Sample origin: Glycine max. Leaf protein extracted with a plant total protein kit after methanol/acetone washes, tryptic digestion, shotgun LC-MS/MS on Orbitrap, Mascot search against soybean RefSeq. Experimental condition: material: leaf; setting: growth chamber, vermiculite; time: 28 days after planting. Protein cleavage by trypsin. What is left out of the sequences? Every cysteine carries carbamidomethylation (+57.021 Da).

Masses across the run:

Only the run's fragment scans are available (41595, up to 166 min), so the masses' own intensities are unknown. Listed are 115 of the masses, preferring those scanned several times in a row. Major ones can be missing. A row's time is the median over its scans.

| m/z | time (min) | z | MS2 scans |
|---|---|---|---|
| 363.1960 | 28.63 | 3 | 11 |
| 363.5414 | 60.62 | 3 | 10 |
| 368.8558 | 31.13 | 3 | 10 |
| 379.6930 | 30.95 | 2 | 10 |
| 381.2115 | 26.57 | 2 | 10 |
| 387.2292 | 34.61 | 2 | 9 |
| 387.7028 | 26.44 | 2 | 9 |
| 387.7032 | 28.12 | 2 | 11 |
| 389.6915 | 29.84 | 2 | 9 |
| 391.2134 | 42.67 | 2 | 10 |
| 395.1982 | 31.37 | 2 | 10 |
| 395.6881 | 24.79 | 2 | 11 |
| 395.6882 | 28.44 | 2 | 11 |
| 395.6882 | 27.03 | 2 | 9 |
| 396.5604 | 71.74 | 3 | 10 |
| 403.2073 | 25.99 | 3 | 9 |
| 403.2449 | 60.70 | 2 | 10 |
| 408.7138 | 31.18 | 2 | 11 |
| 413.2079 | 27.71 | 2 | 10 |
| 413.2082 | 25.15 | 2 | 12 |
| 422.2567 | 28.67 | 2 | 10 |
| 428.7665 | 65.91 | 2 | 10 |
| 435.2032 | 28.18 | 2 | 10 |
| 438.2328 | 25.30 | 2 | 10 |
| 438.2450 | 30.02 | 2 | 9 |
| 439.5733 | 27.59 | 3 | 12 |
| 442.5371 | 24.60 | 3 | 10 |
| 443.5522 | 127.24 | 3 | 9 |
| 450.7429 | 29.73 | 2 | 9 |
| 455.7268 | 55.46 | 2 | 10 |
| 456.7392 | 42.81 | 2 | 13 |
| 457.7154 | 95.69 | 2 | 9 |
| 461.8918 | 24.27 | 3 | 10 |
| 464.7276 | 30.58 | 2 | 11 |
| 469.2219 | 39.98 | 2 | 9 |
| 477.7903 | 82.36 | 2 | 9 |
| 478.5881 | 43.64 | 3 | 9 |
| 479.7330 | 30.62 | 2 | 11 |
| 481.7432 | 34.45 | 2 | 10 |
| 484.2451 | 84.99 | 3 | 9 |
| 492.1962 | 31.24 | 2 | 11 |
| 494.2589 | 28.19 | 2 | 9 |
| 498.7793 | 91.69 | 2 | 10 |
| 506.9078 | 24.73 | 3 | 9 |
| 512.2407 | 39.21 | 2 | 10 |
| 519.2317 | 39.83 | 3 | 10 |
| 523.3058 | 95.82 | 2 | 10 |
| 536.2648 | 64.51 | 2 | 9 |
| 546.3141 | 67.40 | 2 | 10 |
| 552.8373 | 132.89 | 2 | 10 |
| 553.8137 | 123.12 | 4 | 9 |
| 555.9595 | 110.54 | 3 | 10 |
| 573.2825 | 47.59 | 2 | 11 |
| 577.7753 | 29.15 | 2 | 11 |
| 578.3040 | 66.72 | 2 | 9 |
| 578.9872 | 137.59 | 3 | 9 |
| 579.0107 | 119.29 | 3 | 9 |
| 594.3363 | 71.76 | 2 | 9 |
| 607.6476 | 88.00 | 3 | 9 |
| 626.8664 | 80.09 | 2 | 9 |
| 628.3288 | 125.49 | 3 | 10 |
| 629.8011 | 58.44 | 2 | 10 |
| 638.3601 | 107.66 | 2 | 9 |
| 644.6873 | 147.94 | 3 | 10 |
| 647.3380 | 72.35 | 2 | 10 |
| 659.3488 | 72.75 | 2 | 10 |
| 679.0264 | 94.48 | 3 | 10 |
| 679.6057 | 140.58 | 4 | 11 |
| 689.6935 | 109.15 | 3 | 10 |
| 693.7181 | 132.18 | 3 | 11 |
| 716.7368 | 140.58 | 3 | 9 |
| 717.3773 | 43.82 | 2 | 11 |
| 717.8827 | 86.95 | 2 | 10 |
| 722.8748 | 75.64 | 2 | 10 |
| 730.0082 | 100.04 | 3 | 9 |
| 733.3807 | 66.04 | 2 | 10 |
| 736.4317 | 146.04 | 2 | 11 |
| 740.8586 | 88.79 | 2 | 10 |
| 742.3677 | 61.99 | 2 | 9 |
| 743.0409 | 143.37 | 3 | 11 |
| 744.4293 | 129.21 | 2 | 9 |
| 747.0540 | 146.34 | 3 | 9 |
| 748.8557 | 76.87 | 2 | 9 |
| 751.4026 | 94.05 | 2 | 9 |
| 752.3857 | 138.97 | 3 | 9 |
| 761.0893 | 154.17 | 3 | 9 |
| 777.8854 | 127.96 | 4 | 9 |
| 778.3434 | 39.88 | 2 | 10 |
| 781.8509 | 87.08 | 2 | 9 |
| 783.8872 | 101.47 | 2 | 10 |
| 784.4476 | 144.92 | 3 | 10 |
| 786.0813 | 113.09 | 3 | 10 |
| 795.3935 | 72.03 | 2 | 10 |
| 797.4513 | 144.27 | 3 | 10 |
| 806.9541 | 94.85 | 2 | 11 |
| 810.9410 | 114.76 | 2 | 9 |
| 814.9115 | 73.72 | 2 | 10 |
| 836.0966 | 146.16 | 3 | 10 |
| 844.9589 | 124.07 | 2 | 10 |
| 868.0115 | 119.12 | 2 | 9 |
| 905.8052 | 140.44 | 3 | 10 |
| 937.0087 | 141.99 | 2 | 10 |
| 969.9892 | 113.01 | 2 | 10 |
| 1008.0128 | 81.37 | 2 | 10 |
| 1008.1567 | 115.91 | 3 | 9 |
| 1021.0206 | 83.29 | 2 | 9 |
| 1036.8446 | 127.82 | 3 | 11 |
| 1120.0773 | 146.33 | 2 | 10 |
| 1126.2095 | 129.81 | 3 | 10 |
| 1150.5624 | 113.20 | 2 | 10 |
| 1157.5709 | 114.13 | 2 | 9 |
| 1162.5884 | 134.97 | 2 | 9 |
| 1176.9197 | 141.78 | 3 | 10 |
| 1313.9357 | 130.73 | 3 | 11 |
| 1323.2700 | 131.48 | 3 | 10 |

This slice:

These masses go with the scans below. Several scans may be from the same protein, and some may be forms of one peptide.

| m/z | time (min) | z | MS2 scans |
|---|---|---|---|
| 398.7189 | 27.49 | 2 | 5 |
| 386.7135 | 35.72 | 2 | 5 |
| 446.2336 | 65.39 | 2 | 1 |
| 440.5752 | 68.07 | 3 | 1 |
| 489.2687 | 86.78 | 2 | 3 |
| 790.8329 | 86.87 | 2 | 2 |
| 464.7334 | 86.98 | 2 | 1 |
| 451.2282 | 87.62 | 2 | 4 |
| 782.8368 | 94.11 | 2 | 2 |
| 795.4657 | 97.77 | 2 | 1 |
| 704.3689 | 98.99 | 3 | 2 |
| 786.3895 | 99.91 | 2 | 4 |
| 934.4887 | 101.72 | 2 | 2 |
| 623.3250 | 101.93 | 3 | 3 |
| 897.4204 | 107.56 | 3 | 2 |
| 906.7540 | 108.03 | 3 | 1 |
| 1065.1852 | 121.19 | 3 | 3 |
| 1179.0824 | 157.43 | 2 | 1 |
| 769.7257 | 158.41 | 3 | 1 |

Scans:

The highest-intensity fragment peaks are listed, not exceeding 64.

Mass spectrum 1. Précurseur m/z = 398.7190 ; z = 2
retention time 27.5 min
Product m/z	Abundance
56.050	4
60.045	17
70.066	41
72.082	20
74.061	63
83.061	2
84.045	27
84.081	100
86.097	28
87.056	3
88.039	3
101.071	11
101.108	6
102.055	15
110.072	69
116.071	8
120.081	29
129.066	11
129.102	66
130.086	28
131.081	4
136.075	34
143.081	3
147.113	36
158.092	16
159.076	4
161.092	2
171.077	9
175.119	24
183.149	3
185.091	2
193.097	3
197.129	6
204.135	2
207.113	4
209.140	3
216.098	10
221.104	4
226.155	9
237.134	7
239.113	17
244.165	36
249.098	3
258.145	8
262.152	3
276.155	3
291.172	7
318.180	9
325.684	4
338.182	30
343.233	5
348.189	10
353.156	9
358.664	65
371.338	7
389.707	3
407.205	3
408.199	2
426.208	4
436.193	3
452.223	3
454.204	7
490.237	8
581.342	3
Proposed peptides: {"TNTHVPK": "95%"}
Source protein: inositol-3-phosphate synthase (MIPS3, Q2MJR4)
Labelled peaks:
70.066: imm. P
72.082: imm. V
74.061: a1
84.081: imm. K-NH3
87.056: imm. N
101.108: imm. K
110.072: imm. H
129.102: y1-H2O
130.086: y1-NH3
147.113: y1
216.098: b2
226.155: y2-H2O
244.165: y2
291.172: y5++
338.182: int(THV)
343.233: y3
348.189: y6++
353.156: int(NTH)
389.707: precursor-H2O++
426.208: a4
436.193: b4-H2O
452.223: int(NTHV)
454.204: b4
581.342: y5

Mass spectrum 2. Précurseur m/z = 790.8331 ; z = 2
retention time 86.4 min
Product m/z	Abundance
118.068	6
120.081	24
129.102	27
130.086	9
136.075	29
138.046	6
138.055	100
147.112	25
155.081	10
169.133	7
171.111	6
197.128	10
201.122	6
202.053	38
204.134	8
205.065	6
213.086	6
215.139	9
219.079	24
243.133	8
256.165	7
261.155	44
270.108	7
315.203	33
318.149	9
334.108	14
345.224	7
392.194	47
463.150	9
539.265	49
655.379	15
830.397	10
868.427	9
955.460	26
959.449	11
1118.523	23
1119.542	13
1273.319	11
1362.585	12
Proposed peptides: {"AM[Oxidation]DEYSSEIFMGGK": "99%"}
Source protein: a variant or close relative of inositol-3-phosphate synthase (MIPS3, Q2MJR4)
Labelled peaks:
120.081: imm. F
129.102: y1-H2O
130.086: y1-NH3
136.075: imm. Y
147.112: y1
155.081: b2-CH4SO
204.134: y2
215.139: int(EI-CO)
219.079: b2
243.133: int(EI)
261.155: y3
270.108: b3-CH4SO
334.108: b3
392.194: y4
463.150: b4
539.265: y5
868.427: y8
955.460: y9
1118.523: y10
1362.585: y12

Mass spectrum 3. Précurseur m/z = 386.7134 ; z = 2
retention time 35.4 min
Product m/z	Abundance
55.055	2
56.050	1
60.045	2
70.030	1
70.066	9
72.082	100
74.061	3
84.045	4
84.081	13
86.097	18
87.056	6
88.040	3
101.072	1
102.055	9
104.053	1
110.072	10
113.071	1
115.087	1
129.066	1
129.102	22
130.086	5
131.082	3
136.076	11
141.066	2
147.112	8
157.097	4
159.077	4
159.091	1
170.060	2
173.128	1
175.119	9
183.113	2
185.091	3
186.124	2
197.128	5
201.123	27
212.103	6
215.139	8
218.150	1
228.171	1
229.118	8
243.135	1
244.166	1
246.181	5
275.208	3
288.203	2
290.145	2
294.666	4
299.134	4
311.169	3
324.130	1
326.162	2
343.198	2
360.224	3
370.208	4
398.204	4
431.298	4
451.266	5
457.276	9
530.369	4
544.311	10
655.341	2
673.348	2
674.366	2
Proposed peptides: {"VESPNVK": "99%"}
Source protein: inositol-3-phosphate synthase (MIPS3, Q2MJR4)
Labelled peaks:
60.045: imm. S
70.066: imm. P
72.082: imm. V
84.045: imm. E-H2O
84.081: imm. K-NH3
87.056: imm. N
102.055: imm. E
129.102: y1-H2O
130.086: y1-NH3
147.112: y1
157.097: int(SP-CO)
185.091: int(SP)
201.123: a2
212.103: int(PN)
228.171: y2-H2O
229.118: b2
246.181: y2
299.134: int(SPN)
311.169: int(PNV)
343.198: y3-NH3
360.224: y3
398.204: int(SPNV)
457.276: y4
544.311: y5
655.341: y6-H2O
673.348: y6

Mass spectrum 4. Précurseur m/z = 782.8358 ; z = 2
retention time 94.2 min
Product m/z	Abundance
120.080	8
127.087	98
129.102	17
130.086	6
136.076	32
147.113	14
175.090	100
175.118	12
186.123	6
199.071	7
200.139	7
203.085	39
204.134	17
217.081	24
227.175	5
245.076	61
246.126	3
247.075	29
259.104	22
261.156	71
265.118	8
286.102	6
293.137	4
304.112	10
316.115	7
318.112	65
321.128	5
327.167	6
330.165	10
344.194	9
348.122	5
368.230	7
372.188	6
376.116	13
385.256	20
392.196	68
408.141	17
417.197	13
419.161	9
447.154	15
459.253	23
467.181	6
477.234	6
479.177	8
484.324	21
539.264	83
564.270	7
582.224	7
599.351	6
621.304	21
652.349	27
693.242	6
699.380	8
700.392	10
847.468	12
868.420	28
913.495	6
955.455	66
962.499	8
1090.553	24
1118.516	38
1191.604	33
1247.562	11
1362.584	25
Against scan 2, this peptide measures about 15.99 Da lighter. Shared peaks include scan 2's y2, y3, y4, y5, y8, y9, y10 and y12. Moved by the same mass: that scan's b2 to 203.085, b3 to 318.112, b4 to 447.154.
Proposed peptides: {"AMDEYSSEIFMGGK": "99%"}
Source protein: a variant or close relative of inositol-3-phosphate synthase (MIPS3, Q2MJR4)
Labelled peaks:
120.080: imm. F
129.102: y1-H2O
130.086: y1-NH3
136.076: imm. Y
147.113: y1
175.090: a2
186.123: y2-H2O
199.071: int(SE-H2O)
203.085: b2
204.134: y2
217.081: int(SE)
245.076: int(DE)
247.075: int(MD)
261.156: y3
286.102: int(SSE-H2O)
304.112: int(SSE)
318.112: b3
330.165: int(SEI)
376.116: int(MDE)
392.196: y4
408.141: int(DEY)
417.197: int(SSEI)
419.161: a4
447.154: b4
477.234: int(SEIF)
539.264: y5
652.349: y6
868.420: y8
955.455: y9
1118.516: y10
1247.562: y11
1362.584: y12
Looks chimeric with: GSNITGADFTDVPLR (2+, m/z 781.90): y1 175.118, b3 259.104, b4 372.188, y3 385.256, y4 484.324, y5 599.351, y7 847.468, y8 962.499, y10 1090.553, y11 1191.604

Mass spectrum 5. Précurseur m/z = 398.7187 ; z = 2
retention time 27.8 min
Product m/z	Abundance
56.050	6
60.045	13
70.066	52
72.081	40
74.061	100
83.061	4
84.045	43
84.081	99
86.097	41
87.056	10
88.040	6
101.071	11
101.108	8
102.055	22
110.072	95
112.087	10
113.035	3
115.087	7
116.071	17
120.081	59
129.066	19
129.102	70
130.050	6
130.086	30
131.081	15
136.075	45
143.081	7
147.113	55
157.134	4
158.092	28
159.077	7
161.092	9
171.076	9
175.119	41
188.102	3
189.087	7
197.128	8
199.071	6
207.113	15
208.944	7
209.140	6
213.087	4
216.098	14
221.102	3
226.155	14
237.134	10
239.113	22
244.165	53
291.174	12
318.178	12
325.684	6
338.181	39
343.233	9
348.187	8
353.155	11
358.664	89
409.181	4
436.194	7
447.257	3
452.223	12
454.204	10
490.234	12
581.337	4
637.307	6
The same precursor as scan 1 and at about the same time. Recurring here: scan 1's b2, b4, y1, y2, y3, y5 and y5++.
Proposed peptides: {"TNTHVPK": "90%"}
Source protein: inositol-3-phosphate synthase (MIPS3, Q2MJR4)
Labelled peaks:
70.066: imm. P
72.081: imm. V
74.061: a1
84.081: imm. K-NH3
87.056: imm. N
101.108: imm. K
110.072: imm. H
129.102: y1-H2O
130.086: y1-NH3
147.113: y1
188.102: a2
199.071: b2-NH3
216.098: b2
226.155: y2-H2O
244.165: y2
291.174: y5++
338.181: int(THV)
343.233: y3
353.155: int(NTH)
436.194: b4-H2O
452.223: int(NTHV)
454.204: b4
581.337: y5

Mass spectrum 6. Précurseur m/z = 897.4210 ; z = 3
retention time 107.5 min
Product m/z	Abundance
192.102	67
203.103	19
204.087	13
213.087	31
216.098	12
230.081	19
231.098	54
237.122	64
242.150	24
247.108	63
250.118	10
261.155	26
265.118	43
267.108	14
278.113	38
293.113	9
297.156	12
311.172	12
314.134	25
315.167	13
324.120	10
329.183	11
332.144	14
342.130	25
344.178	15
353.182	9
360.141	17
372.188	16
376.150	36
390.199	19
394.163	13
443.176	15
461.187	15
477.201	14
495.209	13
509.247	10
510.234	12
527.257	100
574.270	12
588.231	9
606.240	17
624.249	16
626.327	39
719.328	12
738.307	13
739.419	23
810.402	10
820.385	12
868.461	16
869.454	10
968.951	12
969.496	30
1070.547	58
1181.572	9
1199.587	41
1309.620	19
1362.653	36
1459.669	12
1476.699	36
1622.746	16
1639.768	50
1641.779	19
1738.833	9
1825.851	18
Proposed peptides: {"YTETEIQSVYNYETTELVHENK": "99%"}
Source protein: inositol-3-phosphate synthase (MIPS3, Q2MJR4)
Labelled peaks:
203.103: int(TT)
213.087: int(TE-H2O)
216.098: int(QS)
231.098: int(TE)
237.122: a2
242.150: int(IQ)
247.108: b2-H2O
250.118: int(YN-CO)
261.155: y2
265.118: b2
267.108: int(HE)
278.113: int(YN)
293.113: int(YE)
297.156: int(QSV-H2O)
311.172: int(IQS-H2O)
314.134: int(TET-H2O)
315.167: int(QSV)
329.183: int(IQS)
332.144: int(TET)
342.130: int(ETE-H2O)
360.141: int(ETE)
372.188: y3-H2O
376.150: b3-H2O
390.199: y3
394.163: b3
461.187: int(TETE)
477.201: b4-H2O
495.209: b4
509.247: y4-H2O
510.234: y4-NH3
527.257: y4
606.240: b5-H2O
624.249: b5
626.327: y5
719.328: b6-H2O
739.419: y6
820.385: y13++
868.461: y7
968.951: y16-NH3++
969.496: y8
1070.547: y9
1181.572: y10-H2O
1199.587: y10
1362.653: y11
1459.669: y12-NH3
1476.699: y12
1622.746: y13-NH3
1639.768: y13
1738.833: y14
1825.851: y15

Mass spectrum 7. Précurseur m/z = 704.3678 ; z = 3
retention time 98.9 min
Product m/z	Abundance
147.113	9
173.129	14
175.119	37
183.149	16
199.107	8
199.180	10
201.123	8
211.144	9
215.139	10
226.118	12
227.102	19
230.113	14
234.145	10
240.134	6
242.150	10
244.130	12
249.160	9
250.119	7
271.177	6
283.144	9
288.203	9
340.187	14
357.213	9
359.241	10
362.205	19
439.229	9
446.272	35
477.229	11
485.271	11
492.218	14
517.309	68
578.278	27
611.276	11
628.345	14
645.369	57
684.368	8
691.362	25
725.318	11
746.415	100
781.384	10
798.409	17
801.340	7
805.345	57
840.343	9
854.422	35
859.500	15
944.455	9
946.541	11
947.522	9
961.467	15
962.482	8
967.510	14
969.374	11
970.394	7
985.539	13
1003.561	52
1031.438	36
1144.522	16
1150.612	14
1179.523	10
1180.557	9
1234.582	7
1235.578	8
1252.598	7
Proposed peptides: {"DKIQQANYFGSLTQASAIR": "99%"}
Source protein: inositol-3-phosphate synthase (MIPS3, Q2MJR4)
Labelled peaks:
173.129: int(SL-CO)
175.119: y1
201.123: int(SL)
215.139: int(LT)
226.118: b2-H2O
227.102: b2-NH3
230.113: int(TQ)
242.150: int(IQ)
244.130: b2
271.177: y2-NH3
288.203: y2
340.187: b3-NH3
357.213: b3
359.241: y3
446.272: y4
485.271: b4
517.309: y5
628.345: y6-NH3
645.369: y6
684.368: b6
746.415: y7
781.384: b7-NH3
798.409: b7
859.500: y8
944.455: b8-NH3
946.541: y9
961.467: b8
985.539: y10-H2O
1003.561: y10
1150.612: y11
1234.582: b11-H2O
1235.578: b11-NH3
1252.598: b11
Looks chimeric with: RDGYPTDPELIYLTDGASK (3+, m/z 704.34): y1 147.113, y2 234.145, y4 362.205, y5 477.229, b4 492.218, y6 578.278, y7 691.362, b7 805.345, y8 854.422, y9 967.510, b9 1031.438, b10 1144.522

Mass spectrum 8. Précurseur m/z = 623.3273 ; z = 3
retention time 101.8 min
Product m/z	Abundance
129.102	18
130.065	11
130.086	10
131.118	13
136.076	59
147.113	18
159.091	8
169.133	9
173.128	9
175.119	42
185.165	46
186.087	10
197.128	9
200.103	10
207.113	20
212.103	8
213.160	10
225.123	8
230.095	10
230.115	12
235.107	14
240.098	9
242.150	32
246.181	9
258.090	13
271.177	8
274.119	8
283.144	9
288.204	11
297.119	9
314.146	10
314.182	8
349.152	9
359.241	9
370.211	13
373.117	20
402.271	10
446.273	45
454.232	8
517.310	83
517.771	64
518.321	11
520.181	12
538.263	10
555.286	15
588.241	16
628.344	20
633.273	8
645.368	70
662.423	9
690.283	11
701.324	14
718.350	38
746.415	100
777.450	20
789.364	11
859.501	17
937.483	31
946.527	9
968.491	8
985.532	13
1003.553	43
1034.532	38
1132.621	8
Against scan 7, the neutral mass is about 243.12 Da lighter. Shared peaks include scan 7's y3, y4, y5, y6, y7, y8, y9 and y10. Moved by the same mass: that scan's b4 to 242.150 (b2 here), b7 to 555.286 (b5 here), b8 to 718.350 (b6 here).
Proposed peptides: {"IQQANYFGSLTQASAIR": "99%"}
Source protein: inositol-3-phosphate synthase (MIPS3, Q2MJR4)
Labelled peaks:
136.076: imm. Y
175.119: y1
186.087: int(AN)
200.103: int(QA)
212.103: int(TQ-H2O)
225.123: b2-NH3
230.115: int(TQ)
242.150: b2
271.177: y2-NH3
288.204: y2
314.146: int(QAN)
314.182: y6-H2O++
349.152: int(ANY)
359.241: y3
370.211: b3
446.273: y4
517.310: y5
538.263: b5-NH3
555.286: b5
628.344: y6-NH3
645.368: y6
701.324: b6-NH3
718.350: b6
746.415: y7
859.501: y8
946.527: y9
1003.553: y10
1132.621: y11-H2O

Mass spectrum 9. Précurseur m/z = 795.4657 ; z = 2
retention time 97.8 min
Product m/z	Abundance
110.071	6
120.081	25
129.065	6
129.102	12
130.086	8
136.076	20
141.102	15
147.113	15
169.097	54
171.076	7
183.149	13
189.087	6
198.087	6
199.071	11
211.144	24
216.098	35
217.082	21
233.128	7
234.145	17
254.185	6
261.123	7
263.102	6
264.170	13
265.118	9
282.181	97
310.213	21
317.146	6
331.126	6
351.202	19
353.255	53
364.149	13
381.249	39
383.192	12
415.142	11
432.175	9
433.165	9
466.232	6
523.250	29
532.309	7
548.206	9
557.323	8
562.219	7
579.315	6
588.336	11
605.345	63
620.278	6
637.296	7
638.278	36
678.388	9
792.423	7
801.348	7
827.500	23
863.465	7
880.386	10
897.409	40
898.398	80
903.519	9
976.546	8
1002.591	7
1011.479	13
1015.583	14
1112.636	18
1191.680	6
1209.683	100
Proposed peptides: {"APLVPPSTPVVNALSK": "99%"}
Source protein: a variant or close relative of inositol-3-phosphate synthase (MIPS3, Q2MJR4)
Labelled peaks:
129.102: y1-H2O
130.086: y1-NH3
141.102: a2
147.113: y1
169.097: b2
171.076: int(ST-H2O)
183.149: int(PL-CO)
189.087: int(ST)
211.144: int(PL)
234.145: y2
254.185: a3
264.170: b3-H2O
282.181: b3
310.213: int(PLV)
353.255: a4
381.249: b4
383.192: int(PPST)
532.309: y5
579.315: int(PPSTPV)
605.345: y12++
827.500: y8
1015.583: y10
1112.636: y11
1191.680: y12-H2O
1209.683: y12
Looks chimeric with: TDTDFLPYNGDGFK (2+, m/z 795.36): b2 217.082, y3 351.202, y4 466.232, y5 523.250, y6 637.296, y8 897.409

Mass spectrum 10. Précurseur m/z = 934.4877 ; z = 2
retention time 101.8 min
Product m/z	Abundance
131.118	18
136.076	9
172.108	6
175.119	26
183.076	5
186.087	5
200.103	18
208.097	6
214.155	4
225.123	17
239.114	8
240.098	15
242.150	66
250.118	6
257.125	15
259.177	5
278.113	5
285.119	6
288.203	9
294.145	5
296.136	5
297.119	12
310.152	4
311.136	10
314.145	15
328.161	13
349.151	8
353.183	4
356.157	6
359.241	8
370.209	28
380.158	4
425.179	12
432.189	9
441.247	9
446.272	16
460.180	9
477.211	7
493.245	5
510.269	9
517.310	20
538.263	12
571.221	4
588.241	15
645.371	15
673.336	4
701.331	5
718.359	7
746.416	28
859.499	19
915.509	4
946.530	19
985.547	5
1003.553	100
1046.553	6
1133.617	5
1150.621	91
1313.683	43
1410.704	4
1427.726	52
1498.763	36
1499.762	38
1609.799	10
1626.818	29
The same neutral mass as scan 8, at another charge and at about the same time. The peaks in common include scan 8's y3, y4, y5, y6, y7, y8, y9 and y10.
Proposed peptides: {"IQQANYFGSLTQASAIR": "99%"}
Source protein: inositol-3-phosphate synthase (MIPS3, Q2MJR4)
Labelled peaks:
136.076: imm. Y
172.108: int(QA-CO)
175.119: y1
186.087: int(AN)
200.103: int(QA)
214.155: a2
225.123: b2-NH3
242.150: b2
250.118: int(NY-CO)
257.125: int(QQ)
278.113: int(NY)
288.203: y2
314.145: int(QAN)
328.161: int(QQA)
349.151: int(ANY)
353.183: b3-NH3
359.241: y3
370.209: b3
425.179: int(NYF)
441.247: b4
446.272: y4
477.211: int(QANY)
517.310: y5
538.263: b5-NH3
645.371: y6
701.331: b6-NH3
718.359: b6
746.416: y7
859.499: y8
946.530: y9
985.547: y10-H2O
1003.553: y10
1150.621: y11
1313.683: y12
1410.704: y13-NH3
1427.726: y13
1498.763: y14
1499.762: y14 isotope
1609.799: y15-NH3
1626.818: y15

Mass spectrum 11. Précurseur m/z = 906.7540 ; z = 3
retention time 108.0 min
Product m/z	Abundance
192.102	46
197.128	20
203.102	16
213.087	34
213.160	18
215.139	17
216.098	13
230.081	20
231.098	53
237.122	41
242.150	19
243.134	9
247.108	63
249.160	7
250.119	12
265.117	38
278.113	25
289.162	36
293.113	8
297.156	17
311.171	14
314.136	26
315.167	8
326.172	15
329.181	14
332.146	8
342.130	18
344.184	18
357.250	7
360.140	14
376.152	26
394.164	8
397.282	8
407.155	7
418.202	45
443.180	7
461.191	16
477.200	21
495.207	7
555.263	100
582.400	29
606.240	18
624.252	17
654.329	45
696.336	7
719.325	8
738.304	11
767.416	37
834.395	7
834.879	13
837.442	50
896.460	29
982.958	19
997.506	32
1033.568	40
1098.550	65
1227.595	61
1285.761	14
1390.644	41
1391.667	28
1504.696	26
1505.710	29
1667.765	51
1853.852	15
Proposed peptides: {"YTETEIQSVYNYETTELVHENR": "99%"}
Source protein: a variant or close relative of inositol-3-phosphate synthase (MIPS3, Q2MJR4)
Labelled peaks:
203.102: int(TT)
213.087: int(TE-H2O)
213.160: int(LV)
215.139: int(EI-CO)
216.098: int(QS)
231.098: int(TE)
237.122: a2
242.150: int(IQ)
243.134: int(EI)
247.108: b2-H2O
250.119: int(YN-CO)
265.117: b2
278.113: int(YN)
289.162: y2
293.113: int(YE)
297.156: int(QSV-H2O)
311.171: int(IQS-H2O)
314.136: int(TET-H2O)
315.167: int(QSV)
326.172: int(TEI-H2O)
329.181: int(IQS)
332.146: int(TET)
342.130: int(ETE-H2O)
344.184: int(TEI)
360.140: int(ETE)
376.152: b3-H2O
394.164: b3
407.155: int(NYE)
418.202: y3
461.191: int(TETE)
477.200: b4-H2O
495.207: b4
555.263: y4
606.240: b5-H2O
624.252: b5
654.329: y5
719.325: b6-H2O
767.416: y6
834.395: y13++
896.460: y7
982.958: y16-NH3++
997.506: y8
1098.550: y9
1227.595: y10
1390.644: y11
1504.696: y12
1505.710: y12 isotope
1667.765: y13
1853.852: y15

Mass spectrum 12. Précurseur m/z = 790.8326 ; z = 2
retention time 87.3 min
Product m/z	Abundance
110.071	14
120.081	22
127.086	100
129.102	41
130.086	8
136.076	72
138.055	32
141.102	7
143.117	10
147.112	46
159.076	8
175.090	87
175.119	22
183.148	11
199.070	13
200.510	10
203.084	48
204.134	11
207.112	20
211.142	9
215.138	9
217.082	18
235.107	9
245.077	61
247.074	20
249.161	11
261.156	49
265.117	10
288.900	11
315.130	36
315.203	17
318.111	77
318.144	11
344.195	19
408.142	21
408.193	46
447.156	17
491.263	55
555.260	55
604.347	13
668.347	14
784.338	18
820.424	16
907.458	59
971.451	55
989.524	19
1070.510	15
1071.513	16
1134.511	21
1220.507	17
Same precursor as scan 2. A modification may sit on another residue here, which would move the fragments between the two sites. The peaks in common include that scan's y1, y2 and y3.
Proposed peptides: {"AMDEYSSEIFM[Oxidation]GGK": "99%"}
Source protein: a variant or close relative of inositol-3-phosphate synthase (MIPS3, Q2MJR4)
Labelled peaks:
120.081: imm. F
129.102: y1-H2O
130.086: y1-NH3
136.076: imm. Y
147.112: y1
175.090: a2
199.070: int(SE-H2O)
203.084: b2
204.134: y2
217.082: int(SE)
245.077: int(DE)
247.074: int(MD)
261.156: y3
318.111: b3
344.195: y4-CH4SO
408.142: int(DEY)
408.193: y4
447.156: b4
491.263: y5-CH4SO
555.260: y5
604.347: y6-CH4SO
668.347: y6
820.424: y8-CH4SO
907.458: y9-CH4SO
971.451: y9
1070.510: y10-CH4SO
1071.513: y10-CH4SO isotope
1134.511: y10

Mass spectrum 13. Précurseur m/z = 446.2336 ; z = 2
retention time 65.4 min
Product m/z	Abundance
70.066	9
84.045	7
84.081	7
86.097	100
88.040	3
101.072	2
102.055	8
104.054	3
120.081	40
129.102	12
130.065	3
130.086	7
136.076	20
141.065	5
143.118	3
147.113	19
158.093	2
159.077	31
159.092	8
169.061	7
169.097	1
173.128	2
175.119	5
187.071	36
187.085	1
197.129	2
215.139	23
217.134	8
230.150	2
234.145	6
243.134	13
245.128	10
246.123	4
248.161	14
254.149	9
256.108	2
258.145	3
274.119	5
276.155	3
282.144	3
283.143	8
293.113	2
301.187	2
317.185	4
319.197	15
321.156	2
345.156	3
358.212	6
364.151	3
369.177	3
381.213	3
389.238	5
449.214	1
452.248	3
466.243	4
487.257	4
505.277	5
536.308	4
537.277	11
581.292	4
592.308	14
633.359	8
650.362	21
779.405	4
Proposed peptides: {"EGISWATK": "99%"}
Source protein: inositol-3-phosphate synthase (MIPS3, Q2MJR4)
Labelled peaks:
84.045: imm. E-H2O
84.081: imm. K-NH3
86.097: imm. L/I
102.055: a1
129.102: y1-H2O
130.086: y1-NH3
147.113: y1
159.077: a2
159.092: imm. W
169.061: b2-H2O
187.071: b2
230.150: y2-H2O
246.123: int(SW-CO)
248.161: y2
256.108: int(SW-H2O)
258.145: int(GIS)
274.119: int(SW)
282.144: b3-H2O
301.187: y3-H2O
319.197: y3
345.156: int(SWA)
369.177: b4-H2O
505.277: y4
592.308: y5
Looks chimeric with: LELAQYR (2+, m/z 446.75): y1 175.119, b2 243.134, y3 466.243, y4 537.277, y5 650.362, y6 779.405

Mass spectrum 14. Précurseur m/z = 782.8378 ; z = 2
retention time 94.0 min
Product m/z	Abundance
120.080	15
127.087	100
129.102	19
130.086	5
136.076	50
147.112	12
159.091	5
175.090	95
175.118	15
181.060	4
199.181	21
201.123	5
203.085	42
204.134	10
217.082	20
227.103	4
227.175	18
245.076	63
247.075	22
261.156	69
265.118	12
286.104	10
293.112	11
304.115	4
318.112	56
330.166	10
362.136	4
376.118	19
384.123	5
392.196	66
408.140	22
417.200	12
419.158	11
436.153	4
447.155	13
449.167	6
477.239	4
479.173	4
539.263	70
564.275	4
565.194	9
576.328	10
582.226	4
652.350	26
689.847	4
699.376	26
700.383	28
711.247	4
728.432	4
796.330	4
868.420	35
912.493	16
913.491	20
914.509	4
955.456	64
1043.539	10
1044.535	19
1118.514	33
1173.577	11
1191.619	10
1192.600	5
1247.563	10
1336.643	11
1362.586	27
The same precursor as scan 4 and at about the same time. Recurring here: scan 4's y4, y5, y6, y8, y9, y10, y11 and y12.
Proposed peptides: {"AMDEYSSEIFMGGK": "99%"}
Source protein: a variant or close relative of inositol-3-phosphate synthase (MIPS3, Q2MJR4)
Labelled peaks:
120.080: imm. F
129.102: y1-H2O
130.086: y1-NH3
136.076: imm. Y
147.112: y1
175.090: a2
203.085: b2
204.134: y2
217.082: int(SE)
245.076: int(DE)
247.075: int(MD)
261.156: y3
265.118: int(EY-CO)
286.104: int(SSE-H2O)
293.112: int(EY)
304.115: int(SSE)
318.112: b3
330.166: int(SEI)
376.118: int(MDE)
392.196: y4
408.140: int(DEY)
417.200: int(SSEI)
419.158: a4
447.155: b4
539.263: y5
652.350: y6
868.420: y8
955.456: y9
1118.514: y10
1247.563: y11
1362.586: y12

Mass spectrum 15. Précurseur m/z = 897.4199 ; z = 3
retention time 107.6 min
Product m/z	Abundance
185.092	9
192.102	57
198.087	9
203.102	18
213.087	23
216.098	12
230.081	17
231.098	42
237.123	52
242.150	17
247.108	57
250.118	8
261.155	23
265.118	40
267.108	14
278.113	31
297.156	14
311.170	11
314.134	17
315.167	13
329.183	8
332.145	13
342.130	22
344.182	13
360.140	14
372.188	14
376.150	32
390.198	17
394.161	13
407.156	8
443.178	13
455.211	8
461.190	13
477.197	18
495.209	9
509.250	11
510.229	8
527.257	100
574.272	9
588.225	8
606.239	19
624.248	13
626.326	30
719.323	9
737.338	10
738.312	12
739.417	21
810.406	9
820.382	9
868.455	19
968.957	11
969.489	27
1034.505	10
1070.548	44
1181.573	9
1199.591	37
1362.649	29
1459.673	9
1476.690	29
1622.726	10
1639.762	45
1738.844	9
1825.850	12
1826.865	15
The same precursor as scan 6 and at about the same time. Recurring here: scan 6's y7, y9, y10, y11, y12, y13, y13++ and y15.
Proposed peptides: {"YTETEIQSVYNYETTELVHENK": "99%"}
Source protein: inositol-3-phosphate synthase (MIPS3, Q2MJR4)
Labelled peaks:
185.092: int(TT-H2O)
198.087: int(QS-H2O)
203.102: int(TT)
213.087: int(TE-H2O)
216.098: int(QS)
231.098: int(TE)
237.123: a2
242.150: int(IQ)
247.108: b2-H2O
250.118: int(YN-CO)
261.155: y2
265.118: b2
267.108: int(HE)
278.113: int(YN)
297.156: int(QSV-H2O)
311.170: int(IQS-H2O)
314.134: int(TET-H2O)
315.167: int(QSV)
329.183: int(IQS)
332.145: int(TET)
342.130: int(ETE-H2O)
344.182: int(TEI)
360.140: int(ETE)
372.188: y3-H2O
376.150: b3-H2O
390.198: y3
394.161: b3
407.156: int(NYE)
461.190: int(TETE)
477.197: b4-H2O
495.209: b4
509.250: y4-H2O
510.229: y4-NH3
527.257: y4
606.239: b5-H2O
624.248: b5
626.326: y5
719.323: b6-H2O
737.338: b6
739.417: y6
820.382: y13++
868.455: y7
968.957: y16-NH3++
1070.548: y9
1181.573: y10-H2O
1199.591: y10
1362.649: y11
1459.673: y12-NH3
1476.690: y12
1622.726: y13-NH3
1639.762: y13
1825.850: y15
1826.865: y15 isotope

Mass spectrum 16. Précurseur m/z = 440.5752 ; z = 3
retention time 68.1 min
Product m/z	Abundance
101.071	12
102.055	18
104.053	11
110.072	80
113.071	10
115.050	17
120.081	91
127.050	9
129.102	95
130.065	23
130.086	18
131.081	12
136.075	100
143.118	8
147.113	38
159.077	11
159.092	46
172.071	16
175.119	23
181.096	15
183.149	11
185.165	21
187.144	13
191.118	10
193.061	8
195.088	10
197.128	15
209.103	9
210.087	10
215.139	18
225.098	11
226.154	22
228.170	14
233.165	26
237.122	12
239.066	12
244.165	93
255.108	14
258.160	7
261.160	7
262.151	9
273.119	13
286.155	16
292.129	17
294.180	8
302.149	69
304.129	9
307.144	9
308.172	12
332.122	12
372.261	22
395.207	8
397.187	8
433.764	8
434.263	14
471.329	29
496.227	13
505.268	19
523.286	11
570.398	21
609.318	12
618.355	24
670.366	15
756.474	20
Proposed peptides: {"NGTYQWVVKPK": "99%"}
Source protein: inositol-3-phosphate synthase (MIPS3, Q2MJR4)
Labelled peaks:
101.071: imm. Q
129.102: y1-H2O
130.086: y1-NH3
136.075: imm. Y
147.113: y1
159.092: imm. W
172.071: b2
226.154: y2-H2O
244.165: y2
255.108: b3-H2O
273.119: b3
372.261: y3
434.263: y7-NH3++
471.329: y4
570.398: y5
756.474: y6

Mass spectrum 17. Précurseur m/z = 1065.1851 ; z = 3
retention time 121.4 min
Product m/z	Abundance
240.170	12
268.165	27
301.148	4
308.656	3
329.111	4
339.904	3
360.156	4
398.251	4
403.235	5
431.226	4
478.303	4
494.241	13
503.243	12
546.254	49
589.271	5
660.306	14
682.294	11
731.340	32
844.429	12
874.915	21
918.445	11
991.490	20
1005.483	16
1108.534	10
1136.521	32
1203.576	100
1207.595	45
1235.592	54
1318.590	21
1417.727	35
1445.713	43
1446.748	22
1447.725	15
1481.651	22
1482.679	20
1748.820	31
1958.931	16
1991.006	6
Proposed peptides: {"QLRPYMESMVPLPGIYDPDFIAANQGDR": "99%"}
Source protein: inositol-3-phosphate synthase (MIPS3, Q2MJR4)
Labelled peaks:
268.165: int(LPG)
360.156: int(PDF)
398.251: b3
403.235: int(FIAA)
431.226: int(PGIY)
478.303: int(PLPGI)
494.241: b8-H2O++
503.243: b8++
546.254: int(PGIYD)
589.271: y5
660.306: y6
731.340: y7
844.429: y8
874.915: y16++
918.445: b7
991.490: y9
1005.483: b8
1136.521: b9
1203.576: y11
1207.595: a10
1235.592: b10
1318.590: y12
1417.727: a12
1445.713: b12
1481.651: y13
1748.820: y16
1958.931: y18
1991.006: b17

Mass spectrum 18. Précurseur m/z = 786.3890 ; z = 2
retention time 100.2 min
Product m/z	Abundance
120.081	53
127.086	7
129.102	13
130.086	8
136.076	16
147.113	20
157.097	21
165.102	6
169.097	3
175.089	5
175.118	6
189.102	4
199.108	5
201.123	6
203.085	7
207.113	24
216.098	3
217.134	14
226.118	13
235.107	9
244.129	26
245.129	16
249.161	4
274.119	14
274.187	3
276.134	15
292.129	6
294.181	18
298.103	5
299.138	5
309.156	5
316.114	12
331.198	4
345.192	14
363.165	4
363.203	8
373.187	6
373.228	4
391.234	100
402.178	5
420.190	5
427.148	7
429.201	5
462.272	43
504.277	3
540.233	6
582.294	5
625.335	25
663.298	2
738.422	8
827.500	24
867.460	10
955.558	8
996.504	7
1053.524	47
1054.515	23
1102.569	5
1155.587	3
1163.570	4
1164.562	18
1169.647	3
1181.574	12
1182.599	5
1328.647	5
Proposed peptides: {"VGSFQGEEIYAPFK": "99%"}
Source protein: inositol-3-phosphate synthase (MIPS3, Q2MJR4)
Labelled peaks:
120.081: imm. F
129.102: a2
130.086: y1-NH3
136.076: imm. Y
147.113: y1
157.097: b2
169.097: int(AP)
207.113: int(SF-CO)
217.134: int(PF-CO)
226.118: b3-H2O
235.107: int(SF)
244.129: b3
245.129: int(PF)
274.119: int(GSF-H2O)
276.134: int(FQ)
292.129: int(GSF)
294.181: y2
298.103: int(GEE-H2O)
316.114: int(GEE)
363.165: int(SFQ)
373.187: b4-H2O
391.234: y3
420.190: int(GSFQ)
462.272: y4
582.294: y10-H2O++
625.335: y5
738.422: y6
867.460: y7
996.504: y8
1053.524: y9
1163.570: y10-H2O
1164.562: y10-NH3
1181.574: y10
1328.647: y11

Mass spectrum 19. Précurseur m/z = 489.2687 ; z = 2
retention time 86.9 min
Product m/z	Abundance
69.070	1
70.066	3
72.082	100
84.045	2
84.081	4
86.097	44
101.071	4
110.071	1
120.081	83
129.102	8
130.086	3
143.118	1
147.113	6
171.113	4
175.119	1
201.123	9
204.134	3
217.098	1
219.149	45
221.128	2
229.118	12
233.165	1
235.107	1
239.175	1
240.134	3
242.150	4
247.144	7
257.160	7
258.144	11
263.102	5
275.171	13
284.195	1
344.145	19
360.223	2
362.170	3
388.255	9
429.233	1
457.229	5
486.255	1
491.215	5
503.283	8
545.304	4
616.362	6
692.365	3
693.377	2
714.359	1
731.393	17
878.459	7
Proposed peptides: {"VFDIDLQK": "99%"}
Source protein: inositol-3-phosphate synthase (MIPS3, Q2MJR4)
Labelled peaks:
72.082: imm. V
84.045: imm. Q-NH3
84.081: imm. K-NH3
86.097: imm. L/I
101.071: imm. Q
120.081: imm. F
129.102: y1-H2O
130.086: y1-NH3
147.113: y1
201.123: int(DI-CO)
219.149: a2
229.118: int(DI)
235.107: int(FD-CO)
242.150: int(LQ)
247.144: b2
257.160: y2-H2O
258.144: y2-NH3
263.102: int(FD)
275.171: y2
344.145: int(DID)
362.170: b3
388.255: y3
457.229: int(DIDL)
486.255: y4-NH3
491.215: int(FDID)
503.283: y4
616.362: y5
714.359: y6-NH3
731.393: y6
878.459: y7

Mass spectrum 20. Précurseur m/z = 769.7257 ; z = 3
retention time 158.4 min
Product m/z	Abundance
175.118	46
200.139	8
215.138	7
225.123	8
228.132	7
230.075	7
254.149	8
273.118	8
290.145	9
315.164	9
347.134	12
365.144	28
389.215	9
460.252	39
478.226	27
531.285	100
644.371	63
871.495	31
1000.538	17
Proposed peptides: {"YSNLVVGLNDTMENLLAAVDR": "99%"}
Source protein: a variant or close relative of inositol-3-phosphate synthase (MIPS3, Q2MJR4)
Labelled peaks:
175.118: y1
200.139: int(NL-CO)
228.132: int(NL)
230.075: int(ND)
273.118: y2-NH3
290.145: y2
315.164: int(SNL)
347.134: b3-H2O
365.144: b3
389.215: y3
460.252: y4
478.226: b4
531.285: y5
644.371: y6
871.495: y8
1000.538: y9

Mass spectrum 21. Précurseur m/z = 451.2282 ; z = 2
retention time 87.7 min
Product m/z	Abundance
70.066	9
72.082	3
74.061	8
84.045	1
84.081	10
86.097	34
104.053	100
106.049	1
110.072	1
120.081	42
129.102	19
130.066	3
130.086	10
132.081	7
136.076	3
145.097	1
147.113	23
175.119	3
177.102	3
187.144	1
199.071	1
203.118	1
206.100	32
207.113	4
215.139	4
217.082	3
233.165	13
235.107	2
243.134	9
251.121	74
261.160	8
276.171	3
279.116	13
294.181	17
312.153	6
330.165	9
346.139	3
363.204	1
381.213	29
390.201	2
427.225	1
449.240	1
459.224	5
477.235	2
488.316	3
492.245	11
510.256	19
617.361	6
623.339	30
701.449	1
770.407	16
Proposed peptides: {"MFIESFK": "99%"}
Source protein: inositol-3-phosphate synthase (MIPS3, Q2MJR4)
Labelled peaks:
84.045: imm. E-H2O
84.081: imm. K-NH3
86.097: imm. L/I
104.053: imm. M
120.081: imm. F
129.102: y1-H2O
130.086: y1-NH3
147.113: y1
199.071: int(ES-H2O)
207.113: int(SF-CO)
215.139: int(IE-CO)
217.082: int(ES)
233.165: int(FI-CO)
235.107: int(SF)
243.134: int(IE)
251.121: a2
261.160: int(FI)
276.171: y2-H2O
279.116: b2
294.181: y2
312.153: int(IES-H2O)
330.165: int(IES)
363.204: y3-H2O
381.213: y3
390.201: int(FIE)
477.235: int(FIES)
492.245: y4-H2O
510.256: y4
623.339: y5
770.407: y6

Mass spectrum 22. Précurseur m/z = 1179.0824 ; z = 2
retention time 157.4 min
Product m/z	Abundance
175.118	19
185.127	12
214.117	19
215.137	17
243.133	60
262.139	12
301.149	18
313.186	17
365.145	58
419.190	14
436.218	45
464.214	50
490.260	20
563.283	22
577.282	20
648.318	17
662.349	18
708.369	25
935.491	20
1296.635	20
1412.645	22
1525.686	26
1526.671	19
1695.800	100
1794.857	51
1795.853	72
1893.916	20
Proposed peptides: {"YSNVVVGLNDTMENLFASLDR": "90%"}
Source protein: a variant or close relative of inositol-3-phosphate synthase (MIPS3, Q2MJR4)
Labelled peaks:
175.118: y1
214.117: int(NV)
301.149: int(SNV)
313.186: int(NVV)
365.145: b3
436.218: a4
464.214: b4
490.260: y4
563.283: b5
662.349: b6
708.369: y6
935.491: y8
1296.635: y11
1525.686: y13
1695.800: y15
1794.857: y16
1795.853: y16 isotope
1893.916: y17

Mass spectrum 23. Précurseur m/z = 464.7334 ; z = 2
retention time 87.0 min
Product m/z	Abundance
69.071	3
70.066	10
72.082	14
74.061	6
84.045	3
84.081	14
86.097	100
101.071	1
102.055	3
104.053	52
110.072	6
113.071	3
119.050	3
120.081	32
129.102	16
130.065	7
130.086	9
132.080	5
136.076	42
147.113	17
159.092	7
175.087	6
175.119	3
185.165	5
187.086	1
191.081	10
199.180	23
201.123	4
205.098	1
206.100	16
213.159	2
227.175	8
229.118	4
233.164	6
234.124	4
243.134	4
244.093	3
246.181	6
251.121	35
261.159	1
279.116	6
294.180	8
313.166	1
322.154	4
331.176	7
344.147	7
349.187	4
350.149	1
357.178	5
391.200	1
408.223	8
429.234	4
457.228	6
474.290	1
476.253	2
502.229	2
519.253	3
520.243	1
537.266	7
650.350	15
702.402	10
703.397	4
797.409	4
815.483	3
Proposed peptides: {"MFIENFK": "99%"}
Source protein: a variant or close relative of inositol-3-phosphate synthase (MIPS3, Q2MJR4)
Labelled peaks:
84.045: imm. E-H2O
84.081: imm. K-NH3
86.097: imm. L/I
102.055: imm. E
104.053: imm. M
120.081: imm. F
129.102: y1-H2O
130.086: y1-NH3
147.113: y1
233.164: int(FI-CO)
243.134: int(IE)
244.093: int(EN)
251.121: a2
261.159: int(FI)
279.116: b2
294.180: y2
357.178: int(IEN)
391.200: y3-NH3
408.223: y3
519.253: y4-H2O
520.243: y4-NH3
537.266: y4
650.350: y5

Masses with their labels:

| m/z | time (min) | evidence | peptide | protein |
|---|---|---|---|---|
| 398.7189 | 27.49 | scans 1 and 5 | TNTHVPK | MIPS3 |
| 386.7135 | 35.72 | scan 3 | VESPNVK | MIPS3 |
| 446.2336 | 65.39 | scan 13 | EGISWATK | MIPS3 |
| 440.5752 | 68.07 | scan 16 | NGTYQWVVKPK | MIPS3 |
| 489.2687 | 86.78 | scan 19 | VFDIDLQK | MIPS3 |
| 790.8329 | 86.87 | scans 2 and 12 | AM[Oxidation]DEYSSEIFMGGK | a variant or close relative of MIPS3 |
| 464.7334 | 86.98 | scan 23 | MFIENFK | a variant or close relative of MIPS3 |
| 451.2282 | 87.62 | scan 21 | MFIESFK | MIPS3 |
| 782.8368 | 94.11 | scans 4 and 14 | AMDEYSSEIFMGGK | a variant or close relative of MIPS3 |
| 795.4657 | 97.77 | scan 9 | APLVPPSTPVVNALSK | a variant or close relative of MIPS3 |
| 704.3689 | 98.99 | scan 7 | DKIQQANYFGSLTQASAIR | MIPS3 |
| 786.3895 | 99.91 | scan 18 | VGSFQGEEIYAPFK | MIPS3 |
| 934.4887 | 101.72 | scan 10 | IQQANYFGSLTQASAIR | MIPS3 |
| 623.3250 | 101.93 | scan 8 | IQQANYFGSLTQASAIR | MIPS3 |
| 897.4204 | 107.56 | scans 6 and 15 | YTETEIQSVYNYETTELVHENK | MIPS3 |
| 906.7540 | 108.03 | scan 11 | YTETEIQSVYNYETTELVHENR | a variant or close relative of MIPS3 |
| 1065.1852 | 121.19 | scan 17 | QLRPYMESMVPLPGIYDPDFIAANQGDR | MIPS3 |
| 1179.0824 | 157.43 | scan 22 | YSNVVVGLNDTMENLFASLDR | a variant or close relative of MIPS3 |
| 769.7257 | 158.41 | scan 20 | YSNLVVGLNDTMENLLAAVDR | a variant or close relative of MIPS3 |

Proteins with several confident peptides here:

- Scans 1, 2, 3, 4, 5, 6, 7, 8, 9, 10, 11, 12, 13, 14, 15, 16, 17, 18, 19, 20, 21, 22 and 23: 17 peptides of inositol-3-phosphate synthase (MIPS3, Q2MJR4) or of its close relatives.